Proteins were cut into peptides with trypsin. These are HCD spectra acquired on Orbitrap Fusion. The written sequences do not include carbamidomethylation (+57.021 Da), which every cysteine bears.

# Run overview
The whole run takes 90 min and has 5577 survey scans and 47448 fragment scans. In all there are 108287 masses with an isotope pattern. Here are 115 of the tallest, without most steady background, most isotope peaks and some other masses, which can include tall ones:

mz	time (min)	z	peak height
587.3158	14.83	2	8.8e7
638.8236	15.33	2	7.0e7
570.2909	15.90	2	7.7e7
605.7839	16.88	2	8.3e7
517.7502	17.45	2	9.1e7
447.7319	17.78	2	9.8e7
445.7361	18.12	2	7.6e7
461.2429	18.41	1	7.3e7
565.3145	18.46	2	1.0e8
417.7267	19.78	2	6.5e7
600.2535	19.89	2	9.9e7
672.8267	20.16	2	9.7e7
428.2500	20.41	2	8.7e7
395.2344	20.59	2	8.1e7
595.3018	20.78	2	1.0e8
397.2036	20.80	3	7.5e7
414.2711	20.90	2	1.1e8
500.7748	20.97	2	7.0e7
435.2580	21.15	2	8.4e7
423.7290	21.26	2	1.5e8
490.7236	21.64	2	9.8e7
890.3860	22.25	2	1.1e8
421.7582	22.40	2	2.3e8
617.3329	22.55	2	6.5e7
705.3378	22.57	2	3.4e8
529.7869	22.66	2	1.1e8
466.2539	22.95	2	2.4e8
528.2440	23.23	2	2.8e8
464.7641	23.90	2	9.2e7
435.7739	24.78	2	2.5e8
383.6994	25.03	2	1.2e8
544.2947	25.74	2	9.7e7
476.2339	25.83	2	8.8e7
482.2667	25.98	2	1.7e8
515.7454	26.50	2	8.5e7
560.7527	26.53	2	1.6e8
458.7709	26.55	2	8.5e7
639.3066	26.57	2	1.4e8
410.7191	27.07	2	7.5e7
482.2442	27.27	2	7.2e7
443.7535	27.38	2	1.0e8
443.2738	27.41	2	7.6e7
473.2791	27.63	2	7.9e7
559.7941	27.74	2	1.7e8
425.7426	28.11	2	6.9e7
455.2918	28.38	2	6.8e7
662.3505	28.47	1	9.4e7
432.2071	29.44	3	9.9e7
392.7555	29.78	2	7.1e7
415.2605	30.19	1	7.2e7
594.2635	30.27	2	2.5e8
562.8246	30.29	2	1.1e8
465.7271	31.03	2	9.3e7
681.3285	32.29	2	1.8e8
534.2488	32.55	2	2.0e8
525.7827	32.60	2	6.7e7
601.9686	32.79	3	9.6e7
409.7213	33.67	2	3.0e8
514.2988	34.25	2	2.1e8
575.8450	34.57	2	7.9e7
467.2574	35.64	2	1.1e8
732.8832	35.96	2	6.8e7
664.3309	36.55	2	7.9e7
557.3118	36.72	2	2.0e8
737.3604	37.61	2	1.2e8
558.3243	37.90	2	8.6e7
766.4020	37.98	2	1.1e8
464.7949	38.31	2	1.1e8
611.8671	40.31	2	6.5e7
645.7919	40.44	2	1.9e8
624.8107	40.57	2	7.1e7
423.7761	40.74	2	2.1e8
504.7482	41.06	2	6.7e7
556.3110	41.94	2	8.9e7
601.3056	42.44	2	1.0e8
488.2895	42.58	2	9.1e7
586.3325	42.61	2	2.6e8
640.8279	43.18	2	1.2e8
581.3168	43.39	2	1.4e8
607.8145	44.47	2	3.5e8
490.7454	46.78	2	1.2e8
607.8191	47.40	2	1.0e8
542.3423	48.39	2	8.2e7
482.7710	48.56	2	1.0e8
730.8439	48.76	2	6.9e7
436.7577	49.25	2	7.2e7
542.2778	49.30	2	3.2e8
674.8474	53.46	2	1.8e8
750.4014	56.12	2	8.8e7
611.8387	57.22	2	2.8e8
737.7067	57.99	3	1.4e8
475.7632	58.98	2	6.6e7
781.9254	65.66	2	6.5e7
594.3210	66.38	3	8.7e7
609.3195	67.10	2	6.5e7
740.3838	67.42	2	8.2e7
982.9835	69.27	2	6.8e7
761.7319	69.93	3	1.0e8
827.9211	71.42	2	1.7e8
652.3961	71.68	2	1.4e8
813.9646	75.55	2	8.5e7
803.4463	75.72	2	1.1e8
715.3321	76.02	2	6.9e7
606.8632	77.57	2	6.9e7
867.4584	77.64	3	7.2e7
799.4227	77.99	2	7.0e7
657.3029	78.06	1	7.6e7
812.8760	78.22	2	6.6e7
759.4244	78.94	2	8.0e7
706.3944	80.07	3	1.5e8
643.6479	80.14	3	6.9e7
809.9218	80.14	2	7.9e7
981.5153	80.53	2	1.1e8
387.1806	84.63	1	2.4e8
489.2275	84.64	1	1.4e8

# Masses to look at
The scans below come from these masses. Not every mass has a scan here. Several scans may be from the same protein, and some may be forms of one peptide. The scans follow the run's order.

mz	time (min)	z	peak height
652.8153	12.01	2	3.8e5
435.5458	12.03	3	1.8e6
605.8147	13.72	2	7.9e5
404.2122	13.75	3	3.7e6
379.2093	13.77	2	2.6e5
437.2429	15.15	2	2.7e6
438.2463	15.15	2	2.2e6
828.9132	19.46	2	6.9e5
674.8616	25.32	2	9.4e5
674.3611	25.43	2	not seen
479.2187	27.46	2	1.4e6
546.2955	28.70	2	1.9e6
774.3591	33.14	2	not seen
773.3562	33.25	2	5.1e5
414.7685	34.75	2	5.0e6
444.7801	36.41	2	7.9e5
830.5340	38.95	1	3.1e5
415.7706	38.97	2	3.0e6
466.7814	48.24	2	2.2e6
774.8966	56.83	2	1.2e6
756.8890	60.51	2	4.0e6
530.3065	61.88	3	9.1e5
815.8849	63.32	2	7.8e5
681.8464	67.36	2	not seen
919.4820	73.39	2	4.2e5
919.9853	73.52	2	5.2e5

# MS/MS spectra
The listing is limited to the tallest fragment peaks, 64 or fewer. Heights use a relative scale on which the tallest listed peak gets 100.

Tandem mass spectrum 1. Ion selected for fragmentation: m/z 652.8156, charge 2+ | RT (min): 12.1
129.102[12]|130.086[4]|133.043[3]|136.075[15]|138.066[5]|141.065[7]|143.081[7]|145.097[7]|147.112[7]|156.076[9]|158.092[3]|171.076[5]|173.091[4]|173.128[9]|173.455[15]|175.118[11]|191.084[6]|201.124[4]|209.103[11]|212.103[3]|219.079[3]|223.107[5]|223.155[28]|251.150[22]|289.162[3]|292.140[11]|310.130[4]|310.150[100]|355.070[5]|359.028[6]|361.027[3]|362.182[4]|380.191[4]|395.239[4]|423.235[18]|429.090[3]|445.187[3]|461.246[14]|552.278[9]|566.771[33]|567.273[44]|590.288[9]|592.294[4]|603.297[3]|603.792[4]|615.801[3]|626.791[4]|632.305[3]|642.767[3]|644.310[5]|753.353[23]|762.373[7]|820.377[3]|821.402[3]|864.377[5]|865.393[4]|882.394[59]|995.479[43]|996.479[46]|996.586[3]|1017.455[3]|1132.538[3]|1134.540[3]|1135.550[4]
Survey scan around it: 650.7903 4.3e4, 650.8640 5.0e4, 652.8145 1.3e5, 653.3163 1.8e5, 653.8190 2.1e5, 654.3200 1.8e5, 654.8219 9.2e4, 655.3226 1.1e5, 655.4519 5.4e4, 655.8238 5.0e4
Ions assigned: 310.150 -> b3, 882.394 -> y7, 996.479 -> y8 13C, 567.273 -> y9^2 13C, 995.479 -> y8, 566.771 -> y9^2, 223.155 -> internal HI-CO, 753.353 -> y6, 251.150 -> internal HI, 423.235 -> b4, 136.075 -> immonium Y, 461.246 -> y4, 209.103 -> internal AH, 175.118 -> y1, 292.140 -> b3-H2O, 552.278 -> b5, 590.288 -> y5, 145.097 -> a2, 864.377 -> y7-H2O, 362.182 -> internal HIE-H2O, 395.239 -> a4, 173.091 -> b2, 380.191 -> internal HIE, 158.092 -> y1-NH3, 1132.538 -> y9, 289.162 -> y2
Proposed peptide: TAHIEYETANR [near certain]

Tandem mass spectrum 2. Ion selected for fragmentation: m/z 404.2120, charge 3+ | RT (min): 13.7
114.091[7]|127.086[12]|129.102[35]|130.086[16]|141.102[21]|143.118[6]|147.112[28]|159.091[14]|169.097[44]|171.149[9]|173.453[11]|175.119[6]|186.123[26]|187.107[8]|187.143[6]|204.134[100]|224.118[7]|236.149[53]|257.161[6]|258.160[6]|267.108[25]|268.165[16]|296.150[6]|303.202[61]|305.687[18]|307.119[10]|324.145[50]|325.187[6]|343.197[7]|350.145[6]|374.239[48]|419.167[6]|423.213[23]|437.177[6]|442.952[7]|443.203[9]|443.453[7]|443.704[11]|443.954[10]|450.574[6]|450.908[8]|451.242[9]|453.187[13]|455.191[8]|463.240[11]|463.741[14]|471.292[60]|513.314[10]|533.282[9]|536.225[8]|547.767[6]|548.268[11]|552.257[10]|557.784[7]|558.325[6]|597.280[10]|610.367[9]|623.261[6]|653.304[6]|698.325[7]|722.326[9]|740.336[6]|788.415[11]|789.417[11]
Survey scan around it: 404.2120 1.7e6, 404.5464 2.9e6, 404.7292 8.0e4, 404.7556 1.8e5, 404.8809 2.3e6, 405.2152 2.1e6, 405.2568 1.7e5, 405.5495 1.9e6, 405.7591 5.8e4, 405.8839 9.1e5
Ions assigned: 204.134 -> y2, 303.202 -> y3, 471.292 -> y5, 236.149 -> y5^2, 324.145 -> internal WH, 374.239 -> y4, 169.097 -> internal PA, 129.102 -> y1-H2O, 147.112 -> y1, 186.123 -> y2-H2O, 267.108 -> internal HE, 423.213 -> b3, 141.102 -> internal PA-CO, 268.165 -> internal PAV, 130.086 -> y1-NH3, 159.091 -> immonium W, 453.187 -> internal WHE, 463.240 -> y9^2, 788.415 -> y8, 552.257 -> b4, 722.326 -> b6-H2O, 455.191 -> internal HETS, 187.107 -> y2-NH3, 325.187 -> internal PAVG, 740.336 -> b6, 296.150 -> internal WH-CO, 653.304 -> b5, 258.160 -> a2, 558.325 -> y6, 547.767 -> y10-NH3^2
Proposed peptide: VWHETSPAVGK [near certain]

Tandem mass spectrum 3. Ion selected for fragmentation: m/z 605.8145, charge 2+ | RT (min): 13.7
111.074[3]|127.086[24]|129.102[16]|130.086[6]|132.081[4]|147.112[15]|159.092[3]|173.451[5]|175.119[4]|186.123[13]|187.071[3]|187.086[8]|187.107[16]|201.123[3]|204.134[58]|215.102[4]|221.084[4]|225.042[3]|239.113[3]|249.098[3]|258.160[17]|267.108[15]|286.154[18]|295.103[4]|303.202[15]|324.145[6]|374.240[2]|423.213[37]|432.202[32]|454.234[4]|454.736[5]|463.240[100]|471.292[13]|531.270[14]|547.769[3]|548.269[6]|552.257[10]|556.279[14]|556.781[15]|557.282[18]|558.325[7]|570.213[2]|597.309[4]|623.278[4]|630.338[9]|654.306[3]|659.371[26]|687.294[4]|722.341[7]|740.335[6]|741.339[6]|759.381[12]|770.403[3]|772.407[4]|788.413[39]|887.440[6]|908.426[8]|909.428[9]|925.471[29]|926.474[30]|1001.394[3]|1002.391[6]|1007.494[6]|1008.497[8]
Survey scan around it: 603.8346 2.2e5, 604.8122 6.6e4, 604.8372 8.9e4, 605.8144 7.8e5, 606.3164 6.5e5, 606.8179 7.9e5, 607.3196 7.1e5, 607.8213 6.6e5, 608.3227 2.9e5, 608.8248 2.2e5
The same neutral mass as scan 2, in a different charge state and at about the same time. Recurring here: scan 2's y1, y2, y3, y4, y5, y6, y8 and y9^2.
Ions assigned: 463.240 -> y9^2, 204.134 -> y2, 788.413 -> y8, 423.213 -> b3, 926.474 -> y9 13C, 925.471 -> y9, 659.371 -> y7, 557.282 -> y10^2 13C2, 286.154 -> b2, 258.160 -> a2, 187.107 -> y2-NH3, 129.102 -> y1-H2O, 556.781 -> y10^2 13C, 147.112 -> y1, 267.108 -> internal HE, 303.202 -> y3, 556.279 -> y10^2, 471.292 -> y5, 186.123 -> y2-H2O, 552.257 -> b4, 909.428 -> b8 13C, 908.426 -> b8, 558.325 -> y6, 130.086 -> y1-NH3, 324.145 -> internal WH, 1007.494 -> b9, 740.335 -> b6, 454.736 -> y9-H2O^2 13C, 454.234 -> y9-H2O^2, 159.092 -> immonium W, 249.098 -> internal HE-H2O, 770.403 -> y8-H2O, 547.769 -> y10-NH3^2, 239.113 -> internal HE-CO, 374.240 -> y4
Proposed peptide: VWHETSPAVGK [near certain]

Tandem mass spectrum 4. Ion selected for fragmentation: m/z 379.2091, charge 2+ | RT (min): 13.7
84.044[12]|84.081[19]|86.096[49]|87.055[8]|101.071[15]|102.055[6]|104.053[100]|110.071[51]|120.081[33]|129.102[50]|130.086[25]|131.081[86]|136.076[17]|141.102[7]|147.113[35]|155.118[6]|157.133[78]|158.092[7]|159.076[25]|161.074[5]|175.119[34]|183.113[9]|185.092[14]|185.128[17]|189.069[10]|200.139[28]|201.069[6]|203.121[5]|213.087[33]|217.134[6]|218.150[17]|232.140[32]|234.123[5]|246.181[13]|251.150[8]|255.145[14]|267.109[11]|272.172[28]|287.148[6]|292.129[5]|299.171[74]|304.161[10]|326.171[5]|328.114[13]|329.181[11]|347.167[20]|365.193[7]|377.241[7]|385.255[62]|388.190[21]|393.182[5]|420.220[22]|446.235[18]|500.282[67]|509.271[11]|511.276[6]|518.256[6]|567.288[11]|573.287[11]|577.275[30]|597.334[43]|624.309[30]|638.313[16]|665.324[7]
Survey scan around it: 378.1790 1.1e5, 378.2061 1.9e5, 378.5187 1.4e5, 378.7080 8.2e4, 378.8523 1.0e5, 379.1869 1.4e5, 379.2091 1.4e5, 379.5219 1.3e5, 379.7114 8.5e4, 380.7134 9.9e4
Ions assigned: 131.081 -> a2, 299.171 -> y5^2, 500.282 -> y4, 385.255 -> y3, 86.096 -> immonium L/I, 597.334 -> y5, 175.119 -> y1, 272.172 -> y2, 159.076 -> b2, 255.145 -> y2-NH3, 158.092 -> y1-NH3, 326.171 -> internal PDL
Proposed peptide: SAPDLPR as its M+2 isotope [near certain]

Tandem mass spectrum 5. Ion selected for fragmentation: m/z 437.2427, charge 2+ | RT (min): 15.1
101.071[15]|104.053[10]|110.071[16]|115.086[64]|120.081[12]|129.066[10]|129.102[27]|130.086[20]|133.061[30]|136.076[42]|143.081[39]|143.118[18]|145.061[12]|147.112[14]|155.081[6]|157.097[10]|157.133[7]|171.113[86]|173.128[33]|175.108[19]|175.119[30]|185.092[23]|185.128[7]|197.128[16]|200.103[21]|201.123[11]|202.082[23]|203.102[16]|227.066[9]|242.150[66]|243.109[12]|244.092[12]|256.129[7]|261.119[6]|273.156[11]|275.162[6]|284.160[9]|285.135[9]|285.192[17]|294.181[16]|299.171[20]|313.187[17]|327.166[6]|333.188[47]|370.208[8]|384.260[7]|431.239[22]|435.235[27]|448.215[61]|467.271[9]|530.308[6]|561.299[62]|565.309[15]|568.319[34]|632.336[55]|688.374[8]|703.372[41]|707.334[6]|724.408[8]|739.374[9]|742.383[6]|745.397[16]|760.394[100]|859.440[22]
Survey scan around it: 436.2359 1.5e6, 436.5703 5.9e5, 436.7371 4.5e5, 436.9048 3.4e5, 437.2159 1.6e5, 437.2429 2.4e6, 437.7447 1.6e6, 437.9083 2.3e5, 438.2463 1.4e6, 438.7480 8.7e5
Ions assigned: 760.394 -> y8, 171.113 -> b2, 242.150 -> b3, 115.086 -> internal AA-CO, 561.299 -> y5, 448.215 -> y4, 632.336 -> y6, 333.188 -> y3, 703.372 -> y7, 143.081 -> internal AA, 175.119 -> y1, 200.103 -> internal GAA, 143.118 -> a2, 313.187 -> b4, 285.192 -> a4, 101.071 -> internal GA-CO, 129.066 -> internal GA, 157.133 -> internal AL-CO, 185.128 -> internal AL, 742.383 -> y8-H2O
Proposed peptide: LGAALDASR [near certain]

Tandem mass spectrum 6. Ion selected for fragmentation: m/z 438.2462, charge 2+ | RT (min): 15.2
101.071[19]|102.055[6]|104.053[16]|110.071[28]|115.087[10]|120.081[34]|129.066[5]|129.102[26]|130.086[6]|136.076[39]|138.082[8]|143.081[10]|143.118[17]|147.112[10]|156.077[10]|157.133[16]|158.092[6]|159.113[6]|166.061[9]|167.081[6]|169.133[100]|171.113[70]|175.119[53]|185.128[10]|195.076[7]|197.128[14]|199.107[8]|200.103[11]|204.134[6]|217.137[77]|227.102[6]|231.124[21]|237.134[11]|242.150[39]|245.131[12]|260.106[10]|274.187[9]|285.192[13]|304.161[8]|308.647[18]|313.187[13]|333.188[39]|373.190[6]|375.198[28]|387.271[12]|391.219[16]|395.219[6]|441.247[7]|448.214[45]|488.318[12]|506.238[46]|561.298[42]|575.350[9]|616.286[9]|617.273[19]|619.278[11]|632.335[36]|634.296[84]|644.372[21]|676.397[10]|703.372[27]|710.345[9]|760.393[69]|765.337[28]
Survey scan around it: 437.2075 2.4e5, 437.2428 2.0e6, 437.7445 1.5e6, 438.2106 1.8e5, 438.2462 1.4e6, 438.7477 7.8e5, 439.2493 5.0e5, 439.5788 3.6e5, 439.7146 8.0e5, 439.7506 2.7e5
Ions assigned: 171.113 -> b2, 760.393 -> y8, 175.119 -> y1, 448.214 -> y4, 561.298 -> y5, 242.150 -> b3, 333.188 -> y3, 632.335 -> y6, 703.372 -> y7, 143.118 -> a2, 313.187 -> b4, 285.192 -> a4, 200.103 -> internal GAA, 158.092 -> y1-NH3
Proposed peptide: LGAALDASR as its M+2 isotope [near certain]

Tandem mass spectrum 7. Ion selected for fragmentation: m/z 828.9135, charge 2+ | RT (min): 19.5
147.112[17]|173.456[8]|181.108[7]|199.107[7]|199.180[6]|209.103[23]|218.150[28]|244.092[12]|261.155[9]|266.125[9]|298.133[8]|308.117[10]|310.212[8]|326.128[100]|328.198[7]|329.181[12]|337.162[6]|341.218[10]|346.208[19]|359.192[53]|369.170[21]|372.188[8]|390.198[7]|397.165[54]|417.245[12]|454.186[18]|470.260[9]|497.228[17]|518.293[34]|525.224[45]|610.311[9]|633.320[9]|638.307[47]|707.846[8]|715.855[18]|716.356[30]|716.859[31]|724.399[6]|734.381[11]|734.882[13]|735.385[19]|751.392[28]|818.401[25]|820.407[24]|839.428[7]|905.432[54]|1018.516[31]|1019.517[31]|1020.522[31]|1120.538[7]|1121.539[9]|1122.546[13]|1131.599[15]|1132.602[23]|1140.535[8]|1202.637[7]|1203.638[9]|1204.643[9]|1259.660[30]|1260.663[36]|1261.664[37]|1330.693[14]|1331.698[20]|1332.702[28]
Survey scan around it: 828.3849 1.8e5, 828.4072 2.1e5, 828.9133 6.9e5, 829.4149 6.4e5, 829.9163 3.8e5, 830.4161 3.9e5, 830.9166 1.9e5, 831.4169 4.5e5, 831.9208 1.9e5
Ions assigned: 326.128 -> b3, 397.165 -> b4, 905.432 -> y10, 638.307 -> b7, 525.224 -> b6, 1261.664 -> y14 13C2, 1260.663 -> y14 13C, 518.293 -> y5, 1020.522 -> y11 13C2, 1019.517 -> y11 13C, 1018.516 -> y11, 1259.660 -> y14, 751.392 -> b8, 218.150 -> y2, 1332.702 -> y15 13C2, 818.401 -> y9, 820.407 -> b9-H2O, 1132.602 -> y12 13C, 209.103 -> internal HA, 369.170 -> a4, 1331.698 -> y15 13C, 735.385 -> y16^2 13C2, 346.208 -> y3, 454.186 -> b5, 497.228 -> a6, 147.112 -> y1, 1131.599 -> y12, 1330.693 -> y15, 734.882 -> y16^2 13C, 329.181 -> y3-NH3, 417.245 -> y4, 244.092 -> internal GAD, 734.381 -> y16^2, 308.117 -> b3-H2O, 1204.643 -> y13 13C2, 610.311 -> a7, 633.320 -> y6, 266.125 -> internal GHA, 1203.638 -> y13 13C, 298.133 -> a3, 372.188 -> internal TAQA, 1202.637 -> y13, 328.198 -> y3-H2O, 181.108 -> internal HA-CO, 337.162 -> internal HAGA
Proposed peptide: MGHAGALISGGADTAQAK as its M+1 isotope [near certain]

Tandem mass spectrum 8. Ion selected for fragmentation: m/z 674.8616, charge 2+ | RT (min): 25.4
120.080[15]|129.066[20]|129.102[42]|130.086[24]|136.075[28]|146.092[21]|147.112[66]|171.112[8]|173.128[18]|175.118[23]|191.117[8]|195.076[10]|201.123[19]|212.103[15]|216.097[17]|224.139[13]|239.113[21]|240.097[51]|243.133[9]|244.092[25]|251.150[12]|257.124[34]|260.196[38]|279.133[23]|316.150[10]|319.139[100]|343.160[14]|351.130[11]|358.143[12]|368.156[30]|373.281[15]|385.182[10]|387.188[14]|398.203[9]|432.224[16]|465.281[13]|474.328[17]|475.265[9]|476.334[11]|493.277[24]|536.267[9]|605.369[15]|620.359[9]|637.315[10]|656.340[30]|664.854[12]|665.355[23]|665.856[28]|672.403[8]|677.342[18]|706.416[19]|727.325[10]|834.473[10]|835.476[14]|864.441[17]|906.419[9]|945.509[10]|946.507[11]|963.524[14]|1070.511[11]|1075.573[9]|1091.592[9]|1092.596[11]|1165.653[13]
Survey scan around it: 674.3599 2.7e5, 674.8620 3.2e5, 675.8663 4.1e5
Ions assigned: 147.112 -> y1, 240.097 -> b2-NH3, 129.102 -> y1-H2O, 260.196 -> y2, 257.124 -> b2, 368.156 -> b3-NH3, 665.856 -> parent-H2O^2 13C2, 130.086 -> y1-NH3, 665.355 -> parent-H2O^2 13C, 239.113 -> b2-H2O, 706.416 -> y6, 474.328 -> y4, 373.281 -> y3, 605.369 -> y5, 835.476 -> y7 13C, 664.854 -> parent-H2O^2, 946.507 -> y8-NH3 13C, 945.509 -> y8-NH3, 834.473 -> y7, 385.182 -> b3
Proposed peptide: QQQQQTMTLLK as its M+2 isotope [near certain]

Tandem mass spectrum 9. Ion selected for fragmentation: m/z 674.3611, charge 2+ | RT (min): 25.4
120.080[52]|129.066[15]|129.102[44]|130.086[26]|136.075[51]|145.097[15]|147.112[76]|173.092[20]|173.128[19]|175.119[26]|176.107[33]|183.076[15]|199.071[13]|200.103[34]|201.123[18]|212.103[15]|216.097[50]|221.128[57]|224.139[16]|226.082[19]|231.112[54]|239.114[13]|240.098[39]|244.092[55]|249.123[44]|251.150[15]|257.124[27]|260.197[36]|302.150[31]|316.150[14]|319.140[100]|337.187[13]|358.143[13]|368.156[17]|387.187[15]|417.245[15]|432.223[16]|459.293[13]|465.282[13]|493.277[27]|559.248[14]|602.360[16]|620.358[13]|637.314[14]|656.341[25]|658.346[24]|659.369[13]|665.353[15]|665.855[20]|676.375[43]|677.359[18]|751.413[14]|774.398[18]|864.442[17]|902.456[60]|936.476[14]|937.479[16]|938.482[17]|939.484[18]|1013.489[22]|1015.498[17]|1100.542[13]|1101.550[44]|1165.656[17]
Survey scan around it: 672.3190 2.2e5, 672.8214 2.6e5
Ions assigned: 147.112 -> y1, 129.102 -> y1-H2O, 240.098 -> b2-NH3, 260.197 -> y2, 257.124 -> b2, 130.086 -> y1-NH3, 665.855 -> parent-NH3^2 13C, 368.156 -> b3-NH3, 665.353 -> parent-NH3^2, 239.114 -> b2-H2O
Proposed peptide: QQQQQTMTLLK as its M+1 isotope [toss-up]

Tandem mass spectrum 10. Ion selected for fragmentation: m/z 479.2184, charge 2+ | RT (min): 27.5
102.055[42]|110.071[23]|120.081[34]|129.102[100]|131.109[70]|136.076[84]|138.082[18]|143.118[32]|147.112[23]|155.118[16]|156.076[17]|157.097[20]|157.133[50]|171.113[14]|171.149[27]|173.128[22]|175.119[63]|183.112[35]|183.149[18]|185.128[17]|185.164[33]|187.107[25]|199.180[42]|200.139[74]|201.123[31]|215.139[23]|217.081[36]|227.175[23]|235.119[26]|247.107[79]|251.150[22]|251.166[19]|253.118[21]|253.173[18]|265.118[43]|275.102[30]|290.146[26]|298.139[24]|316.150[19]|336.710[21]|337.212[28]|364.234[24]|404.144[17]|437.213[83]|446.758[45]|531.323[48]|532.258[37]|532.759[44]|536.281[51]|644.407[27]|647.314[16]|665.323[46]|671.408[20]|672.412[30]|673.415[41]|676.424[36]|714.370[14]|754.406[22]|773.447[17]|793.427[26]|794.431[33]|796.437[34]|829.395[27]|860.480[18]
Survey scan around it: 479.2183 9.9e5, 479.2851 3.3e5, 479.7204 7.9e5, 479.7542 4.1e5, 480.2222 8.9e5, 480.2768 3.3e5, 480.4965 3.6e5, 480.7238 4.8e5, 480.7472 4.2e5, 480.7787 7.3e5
Ions assigned: 136.076 -> immonium Y, 437.213 -> y3, 175.119 -> y1, 536.281 -> y4, 665.323 -> y5, 265.118 -> a2, 102.055 -> a1, 120.081 -> immonium F, 275.102 -> b2-H2O, 290.146 -> y2, 404.144 -> b3-H2O, 647.314 -> y5-H2O
Proposed peptide: EYEVFDR [near certain]

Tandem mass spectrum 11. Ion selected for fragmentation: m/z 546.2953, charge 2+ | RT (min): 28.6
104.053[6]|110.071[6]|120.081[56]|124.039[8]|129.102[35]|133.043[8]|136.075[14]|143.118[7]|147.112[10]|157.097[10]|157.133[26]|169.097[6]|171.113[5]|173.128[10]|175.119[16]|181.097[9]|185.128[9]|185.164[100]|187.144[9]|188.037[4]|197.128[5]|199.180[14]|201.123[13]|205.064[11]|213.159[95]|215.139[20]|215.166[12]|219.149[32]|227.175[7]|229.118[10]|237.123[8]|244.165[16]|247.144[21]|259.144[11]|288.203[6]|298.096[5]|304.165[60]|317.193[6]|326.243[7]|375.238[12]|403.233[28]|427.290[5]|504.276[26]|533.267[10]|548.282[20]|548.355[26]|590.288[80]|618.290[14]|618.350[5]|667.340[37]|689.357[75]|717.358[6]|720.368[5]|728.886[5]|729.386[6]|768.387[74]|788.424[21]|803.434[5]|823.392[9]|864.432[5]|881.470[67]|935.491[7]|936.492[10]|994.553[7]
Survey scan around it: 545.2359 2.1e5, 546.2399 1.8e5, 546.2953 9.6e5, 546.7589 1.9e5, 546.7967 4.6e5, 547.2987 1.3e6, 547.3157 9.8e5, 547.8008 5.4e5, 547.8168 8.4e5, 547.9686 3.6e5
Ions assigned: 590.288 -> y6, 689.357 -> y7, 304.165 -> b3, 120.081 -> immonium F, 129.102 -> a2, 403.233 -> b4, 788.424 -> y8, 175.119 -> y1, 375.238 -> a4, 157.097 -> b2, 533.267 -> y5, 935.491 -> y9, 317.193 -> y3
Proposed peptide: GVFVVGSEAAR [near certain]

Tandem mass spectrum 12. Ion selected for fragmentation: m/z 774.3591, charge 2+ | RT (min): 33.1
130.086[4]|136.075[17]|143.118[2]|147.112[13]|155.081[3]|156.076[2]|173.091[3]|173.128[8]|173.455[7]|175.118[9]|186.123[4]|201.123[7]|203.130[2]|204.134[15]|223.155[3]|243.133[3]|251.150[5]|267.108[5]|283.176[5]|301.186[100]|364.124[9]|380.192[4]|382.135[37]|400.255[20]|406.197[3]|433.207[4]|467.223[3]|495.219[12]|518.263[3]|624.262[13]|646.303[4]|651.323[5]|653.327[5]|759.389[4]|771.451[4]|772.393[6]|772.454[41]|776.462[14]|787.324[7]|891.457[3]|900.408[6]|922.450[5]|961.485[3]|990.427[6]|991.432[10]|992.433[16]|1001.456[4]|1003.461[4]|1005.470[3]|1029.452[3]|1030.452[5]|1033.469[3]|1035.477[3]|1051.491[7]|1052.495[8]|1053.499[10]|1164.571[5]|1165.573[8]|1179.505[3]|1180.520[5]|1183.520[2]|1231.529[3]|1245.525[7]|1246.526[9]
Ions assigned: 301.186 -> y3, 382.135 -> b3, 136.075 -> immonium Y, 204.134 -> y2, 624.262 -> b5, 147.112 -> y1, 495.219 -> b4, 1053.499 -> y9 13C2, 1246.526 -> b10 13C, 364.124 -> b3-H2O, 1165.573 -> y10 13C, 1052.495 -> y9 13C, 787.324 -> b6, 1051.491 -> y9, 1245.525 -> b10, 900.408 -> b7, 283.176 -> y3-H2O, 922.450 -> y8, 1164.571 -> y10, 251.150 -> internal HL, 1030.452 -> b8 13C, 651.323 -> y11^2, 267.108 -> internal EH, 646.303 -> y6, 186.123 -> y2-H2O, 380.192 -> internal EHL, 759.389 -> y7, 1001.456 -> a8, 130.086 -> y1-NH3, 243.133 -> internal LE, 223.155 -> internal HL-CO, 155.081 -> internal PG, 467.223 -> a4, 406.197 -> internal LEY, 1029.452 -> b8
Proposed peptide: DEHLEYLETDPGK as its M+2 isotope [near certain]

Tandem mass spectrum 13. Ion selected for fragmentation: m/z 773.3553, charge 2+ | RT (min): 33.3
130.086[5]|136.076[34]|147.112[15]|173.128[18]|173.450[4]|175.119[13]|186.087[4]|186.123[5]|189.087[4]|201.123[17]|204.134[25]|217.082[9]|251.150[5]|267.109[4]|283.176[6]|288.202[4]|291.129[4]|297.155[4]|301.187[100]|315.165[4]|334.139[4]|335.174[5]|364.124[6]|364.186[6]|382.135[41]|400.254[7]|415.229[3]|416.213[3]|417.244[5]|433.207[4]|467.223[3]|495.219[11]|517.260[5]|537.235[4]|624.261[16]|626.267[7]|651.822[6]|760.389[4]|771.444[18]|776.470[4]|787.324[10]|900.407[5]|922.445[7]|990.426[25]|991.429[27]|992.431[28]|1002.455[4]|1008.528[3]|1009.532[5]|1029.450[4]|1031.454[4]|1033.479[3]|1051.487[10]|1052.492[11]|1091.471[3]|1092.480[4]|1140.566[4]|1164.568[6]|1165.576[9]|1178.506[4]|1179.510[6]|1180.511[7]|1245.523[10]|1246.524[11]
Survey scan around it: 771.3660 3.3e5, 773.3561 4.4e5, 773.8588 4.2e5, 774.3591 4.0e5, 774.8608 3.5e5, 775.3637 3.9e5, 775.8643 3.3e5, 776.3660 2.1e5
Ions assigned: 301.187 -> y3, 382.135 -> b3, 136.076 -> immonium Y, 204.134 -> y2, 624.261 -> b5, 147.112 -> y1, 495.219 -> b4, 1246.524 -> b10 13C, 1052.492 -> y9 13C, 1051.487 -> y9, 787.324 -> b6, 1245.523 -> b10, 217.082 -> a2, 922.445 -> y8, 364.124 -> b3-H2O, 1164.568 -> y10, 283.176 -> y3-H2O, 517.260 -> y5, 251.150 -> internal HL, 130.086 -> y1-NH3, 900.407 -> b7, 186.123 -> y2-H2O, 267.109 -> internal EH, 1029.450 -> b8, 467.223 -> a4, 416.213 -> y4, 1033.479 -> y9-H2O
Proposed peptide: DEHLEYLETDPGK [near certain]

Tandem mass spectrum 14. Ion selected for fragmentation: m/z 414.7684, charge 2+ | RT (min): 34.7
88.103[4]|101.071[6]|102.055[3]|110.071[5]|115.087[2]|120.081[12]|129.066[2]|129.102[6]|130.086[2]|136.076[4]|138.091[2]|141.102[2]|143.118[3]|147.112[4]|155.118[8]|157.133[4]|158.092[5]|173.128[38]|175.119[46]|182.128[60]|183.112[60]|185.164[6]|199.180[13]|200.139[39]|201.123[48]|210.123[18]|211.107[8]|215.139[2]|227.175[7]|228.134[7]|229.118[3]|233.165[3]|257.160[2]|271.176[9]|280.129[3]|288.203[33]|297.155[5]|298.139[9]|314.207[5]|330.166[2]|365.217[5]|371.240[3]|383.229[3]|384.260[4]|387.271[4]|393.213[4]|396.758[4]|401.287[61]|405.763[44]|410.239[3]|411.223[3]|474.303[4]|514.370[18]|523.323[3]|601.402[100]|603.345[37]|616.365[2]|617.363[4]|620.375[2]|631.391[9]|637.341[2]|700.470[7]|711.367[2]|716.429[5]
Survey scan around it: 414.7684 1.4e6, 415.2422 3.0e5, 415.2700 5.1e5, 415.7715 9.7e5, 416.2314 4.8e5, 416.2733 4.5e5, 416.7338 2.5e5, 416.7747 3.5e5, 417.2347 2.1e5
Ions assigned: 601.402 -> y5, 401.287 -> y3, 183.112 -> internal SL-H2O, 201.123 -> internal SL, 175.119 -> y1, 405.763 -> parent-H2O^2, 200.139 -> a2, 173.128 -> internal SL-CO, 288.203 -> y2, 210.123 -> b2-H2O, 514.370 -> y4, 199.180 -> internal LL-CO, 298.139 -> b3-NH3, 271.176 -> y2-NH3, 211.107 -> b2-NH3, 228.134 -> b2, 700.470 -> y6, 227.175 -> internal LL, 101.071 -> a1, 297.155 -> b3-H2O, 158.092 -> y1-NH3, 314.207 -> internal SLL, 384.260 -> y3-NH3, 410.239 -> b4-H2O, 523.323 -> b5-H2O, 411.223 -> b4-NH3
Proposed peptide: QVSLLLR [near certain]

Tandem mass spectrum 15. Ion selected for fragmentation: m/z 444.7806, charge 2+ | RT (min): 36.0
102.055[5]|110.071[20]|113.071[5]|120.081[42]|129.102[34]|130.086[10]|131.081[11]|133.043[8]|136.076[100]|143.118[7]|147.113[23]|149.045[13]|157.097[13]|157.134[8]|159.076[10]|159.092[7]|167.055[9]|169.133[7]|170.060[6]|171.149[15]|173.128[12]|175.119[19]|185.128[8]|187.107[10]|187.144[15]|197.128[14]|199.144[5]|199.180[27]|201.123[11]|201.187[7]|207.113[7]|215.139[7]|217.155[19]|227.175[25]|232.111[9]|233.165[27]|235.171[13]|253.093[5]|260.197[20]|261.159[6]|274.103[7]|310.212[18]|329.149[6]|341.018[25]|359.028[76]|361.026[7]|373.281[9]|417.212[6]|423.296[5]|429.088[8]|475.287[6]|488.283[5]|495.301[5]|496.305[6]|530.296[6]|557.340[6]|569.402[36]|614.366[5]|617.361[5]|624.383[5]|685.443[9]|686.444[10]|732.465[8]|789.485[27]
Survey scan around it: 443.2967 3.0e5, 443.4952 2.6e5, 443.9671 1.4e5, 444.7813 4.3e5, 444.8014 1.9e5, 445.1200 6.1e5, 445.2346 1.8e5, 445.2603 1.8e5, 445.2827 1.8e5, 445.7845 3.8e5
Ions assigned: 136.076 -> immonium Y, 569.402 -> y5, 129.102 -> a2, 789.485 -> y7, 147.113 -> y1, 260.197 -> y2, 310.212 -> internal PVI, 157.097 -> b2, 130.086 -> y1-NH3, 373.281 -> y3, 732.465 -> y6, 417.212 -> b4, 423.296 -> internal PVII
Proposed peptide: VGYPVIIK [near certain]

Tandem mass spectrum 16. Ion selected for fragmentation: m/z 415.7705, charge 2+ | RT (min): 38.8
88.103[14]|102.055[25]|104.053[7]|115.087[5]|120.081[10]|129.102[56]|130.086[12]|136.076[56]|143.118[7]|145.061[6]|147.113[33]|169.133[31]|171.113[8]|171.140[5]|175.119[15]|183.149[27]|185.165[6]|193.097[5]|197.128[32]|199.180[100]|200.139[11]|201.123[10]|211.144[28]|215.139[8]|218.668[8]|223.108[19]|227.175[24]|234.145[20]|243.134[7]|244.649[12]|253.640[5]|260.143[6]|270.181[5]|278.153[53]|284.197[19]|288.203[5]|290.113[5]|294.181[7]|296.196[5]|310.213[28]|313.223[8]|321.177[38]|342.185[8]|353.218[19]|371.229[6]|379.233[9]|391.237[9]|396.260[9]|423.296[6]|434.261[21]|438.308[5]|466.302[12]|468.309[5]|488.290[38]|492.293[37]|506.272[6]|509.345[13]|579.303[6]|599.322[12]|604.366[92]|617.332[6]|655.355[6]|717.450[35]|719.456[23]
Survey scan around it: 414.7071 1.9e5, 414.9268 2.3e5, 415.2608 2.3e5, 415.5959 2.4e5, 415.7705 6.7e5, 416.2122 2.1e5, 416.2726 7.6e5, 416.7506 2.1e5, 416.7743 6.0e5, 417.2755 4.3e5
Ions assigned: 199.180 -> a2, 604.366 -> y6, 129.102 -> y1-H2O, 321.177 -> y3, 717.450 -> y7, 147.113 -> y1, 227.175 -> b2, 434.261 -> y4, 234.145 -> y2, 284.197 -> b3, 130.086 -> y1-NH3, 371.229 -> internal GILS
Proposed peptide: ILGILSSK [near certain]

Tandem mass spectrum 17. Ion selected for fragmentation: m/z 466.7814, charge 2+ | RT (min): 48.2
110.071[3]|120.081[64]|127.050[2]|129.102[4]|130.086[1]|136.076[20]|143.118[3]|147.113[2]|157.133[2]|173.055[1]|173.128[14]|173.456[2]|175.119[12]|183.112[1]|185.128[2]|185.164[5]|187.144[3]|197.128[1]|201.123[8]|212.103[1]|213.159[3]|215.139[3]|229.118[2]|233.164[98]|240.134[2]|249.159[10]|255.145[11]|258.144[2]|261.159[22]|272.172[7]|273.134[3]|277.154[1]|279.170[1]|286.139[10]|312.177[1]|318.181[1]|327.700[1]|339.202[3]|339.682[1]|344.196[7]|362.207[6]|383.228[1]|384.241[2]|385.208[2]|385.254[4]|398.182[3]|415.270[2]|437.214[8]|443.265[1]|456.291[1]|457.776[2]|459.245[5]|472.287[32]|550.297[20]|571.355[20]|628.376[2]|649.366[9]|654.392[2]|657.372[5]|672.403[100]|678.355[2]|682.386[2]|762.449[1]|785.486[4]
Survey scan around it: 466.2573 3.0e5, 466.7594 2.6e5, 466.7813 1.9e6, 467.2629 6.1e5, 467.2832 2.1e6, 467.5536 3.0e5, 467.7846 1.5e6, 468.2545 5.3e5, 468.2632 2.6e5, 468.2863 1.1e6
Ions assigned: 672.403 -> y6, 233.164 -> a2, 120.081 -> immonium F, 472.287 -> y4, 261.159 -> b2, 571.355 -> y5, 173.128 -> internal TV-CO, 175.119 -> y1, 255.145 -> y2-NH3, 201.123 -> internal TV, 344.196 -> b3-H2O, 272.172 -> y2, 362.207 -> b3, 785.486 -> y7, 385.254 -> y3, 215.139 -> internal IT, 187.144 -> internal IT-CO, 384.241 -> y7-H2O^2, 457.776 -> parent-H2O^2, 654.392 -> y6-H2O, 197.128 -> internal IT-H2O, 443.265 -> b4-H2O, 327.700 -> y6-H2O^2, 183.112 -> internal TV-H2O
Proposed peptide: FITVSLPR [near certain]

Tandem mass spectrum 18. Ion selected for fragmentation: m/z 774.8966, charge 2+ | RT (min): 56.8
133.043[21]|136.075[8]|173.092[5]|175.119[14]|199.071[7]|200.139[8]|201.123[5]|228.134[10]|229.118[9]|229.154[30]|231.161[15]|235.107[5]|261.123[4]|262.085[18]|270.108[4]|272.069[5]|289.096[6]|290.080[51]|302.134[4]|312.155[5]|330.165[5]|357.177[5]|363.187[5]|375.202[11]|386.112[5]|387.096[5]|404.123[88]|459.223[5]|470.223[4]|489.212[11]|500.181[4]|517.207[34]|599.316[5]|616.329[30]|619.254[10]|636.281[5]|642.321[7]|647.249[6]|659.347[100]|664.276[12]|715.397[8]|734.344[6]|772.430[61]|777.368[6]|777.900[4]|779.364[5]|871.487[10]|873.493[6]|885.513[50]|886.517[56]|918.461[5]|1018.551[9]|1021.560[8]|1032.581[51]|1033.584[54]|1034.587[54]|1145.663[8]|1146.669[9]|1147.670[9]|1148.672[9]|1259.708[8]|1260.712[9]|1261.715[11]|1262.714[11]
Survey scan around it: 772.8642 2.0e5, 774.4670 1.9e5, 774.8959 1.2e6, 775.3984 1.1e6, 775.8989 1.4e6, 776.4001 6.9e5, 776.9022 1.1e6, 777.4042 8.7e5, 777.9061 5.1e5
Ions assigned: 659.347 -> y6, 404.123 -> b3, 772.430 -> y7, 886.517 -> y8 13C, 1034.587 -> y9 13C2, 1033.584 -> y9 13C, 290.080 -> b2, 1032.581 -> y9, 885.513 -> y8, 517.207 -> b4, 133.043 -> a1, 262.085 -> a2, 175.119 -> y1, 664.276 -> b5, 1262.714 -> y11 13C3, 375.202 -> internal NLF, 1261.715 -> y11 13C2, 489.212 -> a4, 228.134 -> internal NL, 1148.672 -> y10 13C3, 1147.670 -> y10 13C2, 1260.712 -> y11 13C, 1146.669 -> y10 13C, 1145.663 -> y10, 200.139 -> internal NL-CO, 1259.708 -> y11, 642.321 -> y6-NH3, 647.249 -> b5-NH3, 357.177 -> internal ENL, 272.069 -> b2-H2O, 636.281 -> a5, 386.112 -> b3-H2O, 387.096 -> b3-NH3, 500.181 -> b4-NH3
Proposed peptide: CENLFILPASQTR [near certain]
Looks chimeric with: LDTAEFGVVPGVTDK (2+), giving 229.118 -> b2, 330.165 -> b3, 363.187 -> y3, 616.329 -> y6, 715.397 -> y7, 871.487 -> y9, 1018.551 -> y10

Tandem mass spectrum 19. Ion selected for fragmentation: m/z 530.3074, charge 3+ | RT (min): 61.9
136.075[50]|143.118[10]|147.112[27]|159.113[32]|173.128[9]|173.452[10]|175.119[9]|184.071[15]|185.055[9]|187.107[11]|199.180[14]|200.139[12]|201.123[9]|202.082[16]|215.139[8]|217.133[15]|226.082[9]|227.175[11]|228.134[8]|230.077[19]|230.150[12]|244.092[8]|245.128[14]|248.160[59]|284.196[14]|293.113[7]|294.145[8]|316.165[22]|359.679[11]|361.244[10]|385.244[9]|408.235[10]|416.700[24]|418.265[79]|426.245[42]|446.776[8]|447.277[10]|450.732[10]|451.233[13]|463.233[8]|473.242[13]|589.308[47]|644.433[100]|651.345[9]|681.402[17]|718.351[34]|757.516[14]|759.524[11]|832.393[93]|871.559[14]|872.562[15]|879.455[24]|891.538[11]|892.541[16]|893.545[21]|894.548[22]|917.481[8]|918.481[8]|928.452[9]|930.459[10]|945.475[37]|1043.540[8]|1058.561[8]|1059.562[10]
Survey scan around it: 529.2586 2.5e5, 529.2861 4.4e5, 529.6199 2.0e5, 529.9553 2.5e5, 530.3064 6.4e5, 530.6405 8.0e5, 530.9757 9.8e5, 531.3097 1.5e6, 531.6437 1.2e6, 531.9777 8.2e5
Ions assigned: 644.433 -> y6, 832.393 -> b7, 418.265 -> y4, 248.160 -> y2, 136.075 -> immonium Y, 589.308 -> b5, 426.245 -> b4, 945.475 -> b8, 718.351 -> b6, 147.112 -> y1, 416.700 -> b7^2, 872.562 -> y8 13C, 871.559 -> y8, 199.180 -> internal LL-CO, 284.196 -> internal LLG, 757.516 -> y7, 473.242 -> b8^2, 230.150 -> y2-H2O, 200.139 -> internal NL-CO, 359.679 -> b6^2, 227.175 -> internal LL, 408.235 -> b4-H2O, 361.244 -> y3, 385.244 -> internal LGIT, 201.123 -> y4-NH3^2, 226.082 -> internal EN-H2O, 928.452 -> b8-NH3, 918.481 -> a8 13C, 244.092 -> internal EN, 228.134 -> internal NL, 215.139 -> internal IT, 1058.561 -> b9, 917.481 -> a8, 293.113 -> internal YE
Proposed peptide: RPATYENLLLGITK [near certain]

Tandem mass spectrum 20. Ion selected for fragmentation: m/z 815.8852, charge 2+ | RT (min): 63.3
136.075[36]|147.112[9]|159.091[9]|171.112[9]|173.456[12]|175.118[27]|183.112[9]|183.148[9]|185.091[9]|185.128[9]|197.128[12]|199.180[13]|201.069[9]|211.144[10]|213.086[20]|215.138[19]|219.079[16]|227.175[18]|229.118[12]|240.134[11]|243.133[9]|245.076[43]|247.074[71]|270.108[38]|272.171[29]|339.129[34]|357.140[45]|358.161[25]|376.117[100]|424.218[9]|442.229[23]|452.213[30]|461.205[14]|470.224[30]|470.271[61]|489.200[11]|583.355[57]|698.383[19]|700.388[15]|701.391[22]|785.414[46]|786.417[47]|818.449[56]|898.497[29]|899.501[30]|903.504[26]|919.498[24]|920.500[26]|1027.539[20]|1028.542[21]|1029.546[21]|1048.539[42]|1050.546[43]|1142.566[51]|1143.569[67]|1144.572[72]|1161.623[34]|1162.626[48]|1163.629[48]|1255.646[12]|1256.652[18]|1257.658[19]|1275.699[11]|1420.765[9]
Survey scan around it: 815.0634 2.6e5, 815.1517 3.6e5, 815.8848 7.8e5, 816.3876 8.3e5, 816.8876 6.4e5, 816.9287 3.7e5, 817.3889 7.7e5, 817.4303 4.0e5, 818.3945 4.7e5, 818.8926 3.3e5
Ions assigned: 376.117 -> b3, 1144.572 -> y10 13C2, 247.074 -> b2, 1143.569 -> y10 13C, 470.271 -> y4, 583.355 -> y5, 1142.566 -> y10, 786.417 -> y7 13C, 785.414 -> y7, 899.501 -> y8 13C, 898.497 -> y8, 272.171 -> y2, 175.118 -> y1, 358.161 -> internal DEI, 1029.546 -> y9 13C2, 1028.542 -> y9 13C, 1027.539 -> y9, 698.383 -> y6, 1257.658 -> y11 13C2, 1256.652 -> y11 13C, 219.079 -> a2, 461.205 -> a4, 1255.646 -> y11, 489.200 -> b4
Proposed peptide: MDEIDELSDLPTPR [near certain]

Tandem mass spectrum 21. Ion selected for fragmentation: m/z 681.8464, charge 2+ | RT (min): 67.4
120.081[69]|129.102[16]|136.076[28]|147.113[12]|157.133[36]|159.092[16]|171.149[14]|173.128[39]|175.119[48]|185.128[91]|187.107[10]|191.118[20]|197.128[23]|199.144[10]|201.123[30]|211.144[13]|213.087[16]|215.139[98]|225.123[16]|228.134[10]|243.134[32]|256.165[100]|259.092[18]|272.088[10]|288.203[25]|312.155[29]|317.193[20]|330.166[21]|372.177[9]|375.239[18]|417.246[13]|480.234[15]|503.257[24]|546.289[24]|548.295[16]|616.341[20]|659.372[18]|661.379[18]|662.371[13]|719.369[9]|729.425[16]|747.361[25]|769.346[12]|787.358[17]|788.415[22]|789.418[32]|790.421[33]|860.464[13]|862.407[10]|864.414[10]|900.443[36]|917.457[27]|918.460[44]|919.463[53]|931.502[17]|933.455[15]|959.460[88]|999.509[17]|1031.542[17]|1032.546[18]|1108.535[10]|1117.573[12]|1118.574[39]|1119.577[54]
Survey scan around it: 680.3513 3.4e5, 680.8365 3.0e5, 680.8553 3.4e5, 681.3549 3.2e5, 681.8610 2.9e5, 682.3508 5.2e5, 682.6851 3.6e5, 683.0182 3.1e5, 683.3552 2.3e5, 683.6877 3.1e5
Ions assigned: 256.165 -> b3, 185.128 -> b2, 959.460 -> y9, 120.081 -> immonium F, 175.119 -> y1, 157.133 -> a2, 503.257 -> y5, 317.193 -> y3, 616.341 -> y6, 480.234 -> y9^2, 862.407 -> y8
Proposed peptide: IAAFPDMLADAAR as its M+1 isotope [near certain]

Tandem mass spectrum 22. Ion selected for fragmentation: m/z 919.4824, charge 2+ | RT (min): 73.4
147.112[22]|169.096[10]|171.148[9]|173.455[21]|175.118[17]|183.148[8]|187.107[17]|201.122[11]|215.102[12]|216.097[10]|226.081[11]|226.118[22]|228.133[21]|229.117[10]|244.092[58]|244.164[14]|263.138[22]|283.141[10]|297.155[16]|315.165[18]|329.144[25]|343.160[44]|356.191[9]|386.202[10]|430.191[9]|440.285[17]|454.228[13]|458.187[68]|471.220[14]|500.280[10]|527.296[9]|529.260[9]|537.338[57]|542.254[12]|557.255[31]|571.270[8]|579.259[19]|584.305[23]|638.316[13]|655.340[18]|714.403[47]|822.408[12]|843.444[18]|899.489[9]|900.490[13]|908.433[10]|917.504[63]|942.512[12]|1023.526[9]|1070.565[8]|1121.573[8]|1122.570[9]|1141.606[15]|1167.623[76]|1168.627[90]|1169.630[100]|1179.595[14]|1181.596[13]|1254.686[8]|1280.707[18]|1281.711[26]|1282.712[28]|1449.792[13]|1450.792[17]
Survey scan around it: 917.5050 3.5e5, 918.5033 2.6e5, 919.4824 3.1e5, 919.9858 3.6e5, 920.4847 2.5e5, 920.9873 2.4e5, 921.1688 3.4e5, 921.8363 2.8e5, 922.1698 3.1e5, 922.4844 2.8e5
Ions assigned: 1169.630 -> y10 13C2, 1168.627 -> y10 13C, 1167.623 -> y10, 458.187 -> b4, 714.403 -> y6, 343.160 -> internal VNE, 557.255 -> b5, 1282.712 -> y11 13C2, 1281.711 -> y11 13C, 329.144 -> b3, 147.112 -> y1, 1280.707 -> y11, 843.444 -> y7, 187.107 -> a2, 454.228 -> internal PQVE, 215.102 -> b2, 942.512 -> y8, 430.191 -> a4, 529.260 -> a5, 1070.565 -> y9
Proposed peptide: DVNEVLPQVEPEDLIK as its M+1 isotope [near certain]

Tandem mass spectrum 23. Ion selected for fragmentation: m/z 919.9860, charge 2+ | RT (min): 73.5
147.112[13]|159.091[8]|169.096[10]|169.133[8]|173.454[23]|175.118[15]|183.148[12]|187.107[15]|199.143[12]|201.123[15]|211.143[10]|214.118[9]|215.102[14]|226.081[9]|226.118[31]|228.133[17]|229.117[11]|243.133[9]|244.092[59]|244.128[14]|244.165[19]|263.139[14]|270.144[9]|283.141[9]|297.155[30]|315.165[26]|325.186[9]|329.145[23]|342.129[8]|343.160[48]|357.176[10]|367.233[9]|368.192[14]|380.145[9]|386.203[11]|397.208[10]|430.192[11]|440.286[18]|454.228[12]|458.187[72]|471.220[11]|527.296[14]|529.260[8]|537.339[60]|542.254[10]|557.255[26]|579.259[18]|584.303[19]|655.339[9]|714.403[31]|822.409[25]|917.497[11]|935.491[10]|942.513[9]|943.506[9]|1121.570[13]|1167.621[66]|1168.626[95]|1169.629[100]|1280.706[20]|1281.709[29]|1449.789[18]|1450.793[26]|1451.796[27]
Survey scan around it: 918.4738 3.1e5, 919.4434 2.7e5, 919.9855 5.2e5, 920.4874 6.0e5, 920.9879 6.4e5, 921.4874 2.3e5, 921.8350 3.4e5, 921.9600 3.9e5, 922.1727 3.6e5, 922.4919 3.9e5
Ions assigned: 1169.629 -> y10 13C2, 1168.626 -> y10 13C, 458.187 -> b4, 1167.621 -> y10, 343.160 -> internal VNE, 714.403 -> y6, 1281.709 -> y11 13C, 557.255 -> b5, 329.145 -> b3, 1280.706 -> y11, 187.107 -> a2, 215.102 -> b2, 147.112 -> y1, 454.228 -> internal PQVE, 430.192 -> a4, 357.176 -> internal QVE, 325.186 -> internal PQV, 942.513 -> y8, 342.129 -> internal PED, 529.260 -> a5
Proposed peptide: DVNEVLPQVEPEDLIK as its M+2 isotope [near certain]

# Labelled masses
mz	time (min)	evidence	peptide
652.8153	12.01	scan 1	TAHIEYETANR
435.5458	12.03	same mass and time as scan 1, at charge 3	TAHIEYETANR
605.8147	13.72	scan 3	VWHETSPAVGK
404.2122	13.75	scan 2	VWHETSPAVGK
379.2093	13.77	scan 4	SAPDLPR as its M+2 isotope
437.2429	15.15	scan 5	LGAALDASR
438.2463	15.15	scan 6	LGAALDASR as its M+2 isotope
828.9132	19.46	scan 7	MGHAGALISGGADTAQAK as its M+1 isotope
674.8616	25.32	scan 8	QQQQQTMTLLK as its M+2 isotope
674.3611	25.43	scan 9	QQQQQTMTLLK as its M+1 isotope (uncertain)
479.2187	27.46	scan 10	EYEVFDR
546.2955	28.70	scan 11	GVFVVGSEAAR
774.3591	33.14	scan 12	DEHLEYLETDPGK as its M+2 isotope
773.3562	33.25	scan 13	DEHLEYLETDPGK
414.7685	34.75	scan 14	QVSLLLR
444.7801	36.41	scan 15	VGYPVIIK
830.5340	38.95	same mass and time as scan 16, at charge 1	ILGILSSK
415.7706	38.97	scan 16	ILGILSSK
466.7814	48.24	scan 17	FITVSLPR
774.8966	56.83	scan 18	CENLFILPASQTR
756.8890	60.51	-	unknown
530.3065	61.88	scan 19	RPATYENLLLGITK
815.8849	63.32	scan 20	MDEIDELSDLPTPR
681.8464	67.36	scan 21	IAAFPDMLADAAR as its M+1 isotope
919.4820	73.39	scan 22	DVNEVLPQVEPEDLIK as its M+1 isotope
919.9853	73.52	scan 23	DVNEVLPQVEPEDLIK as its M+2 isotope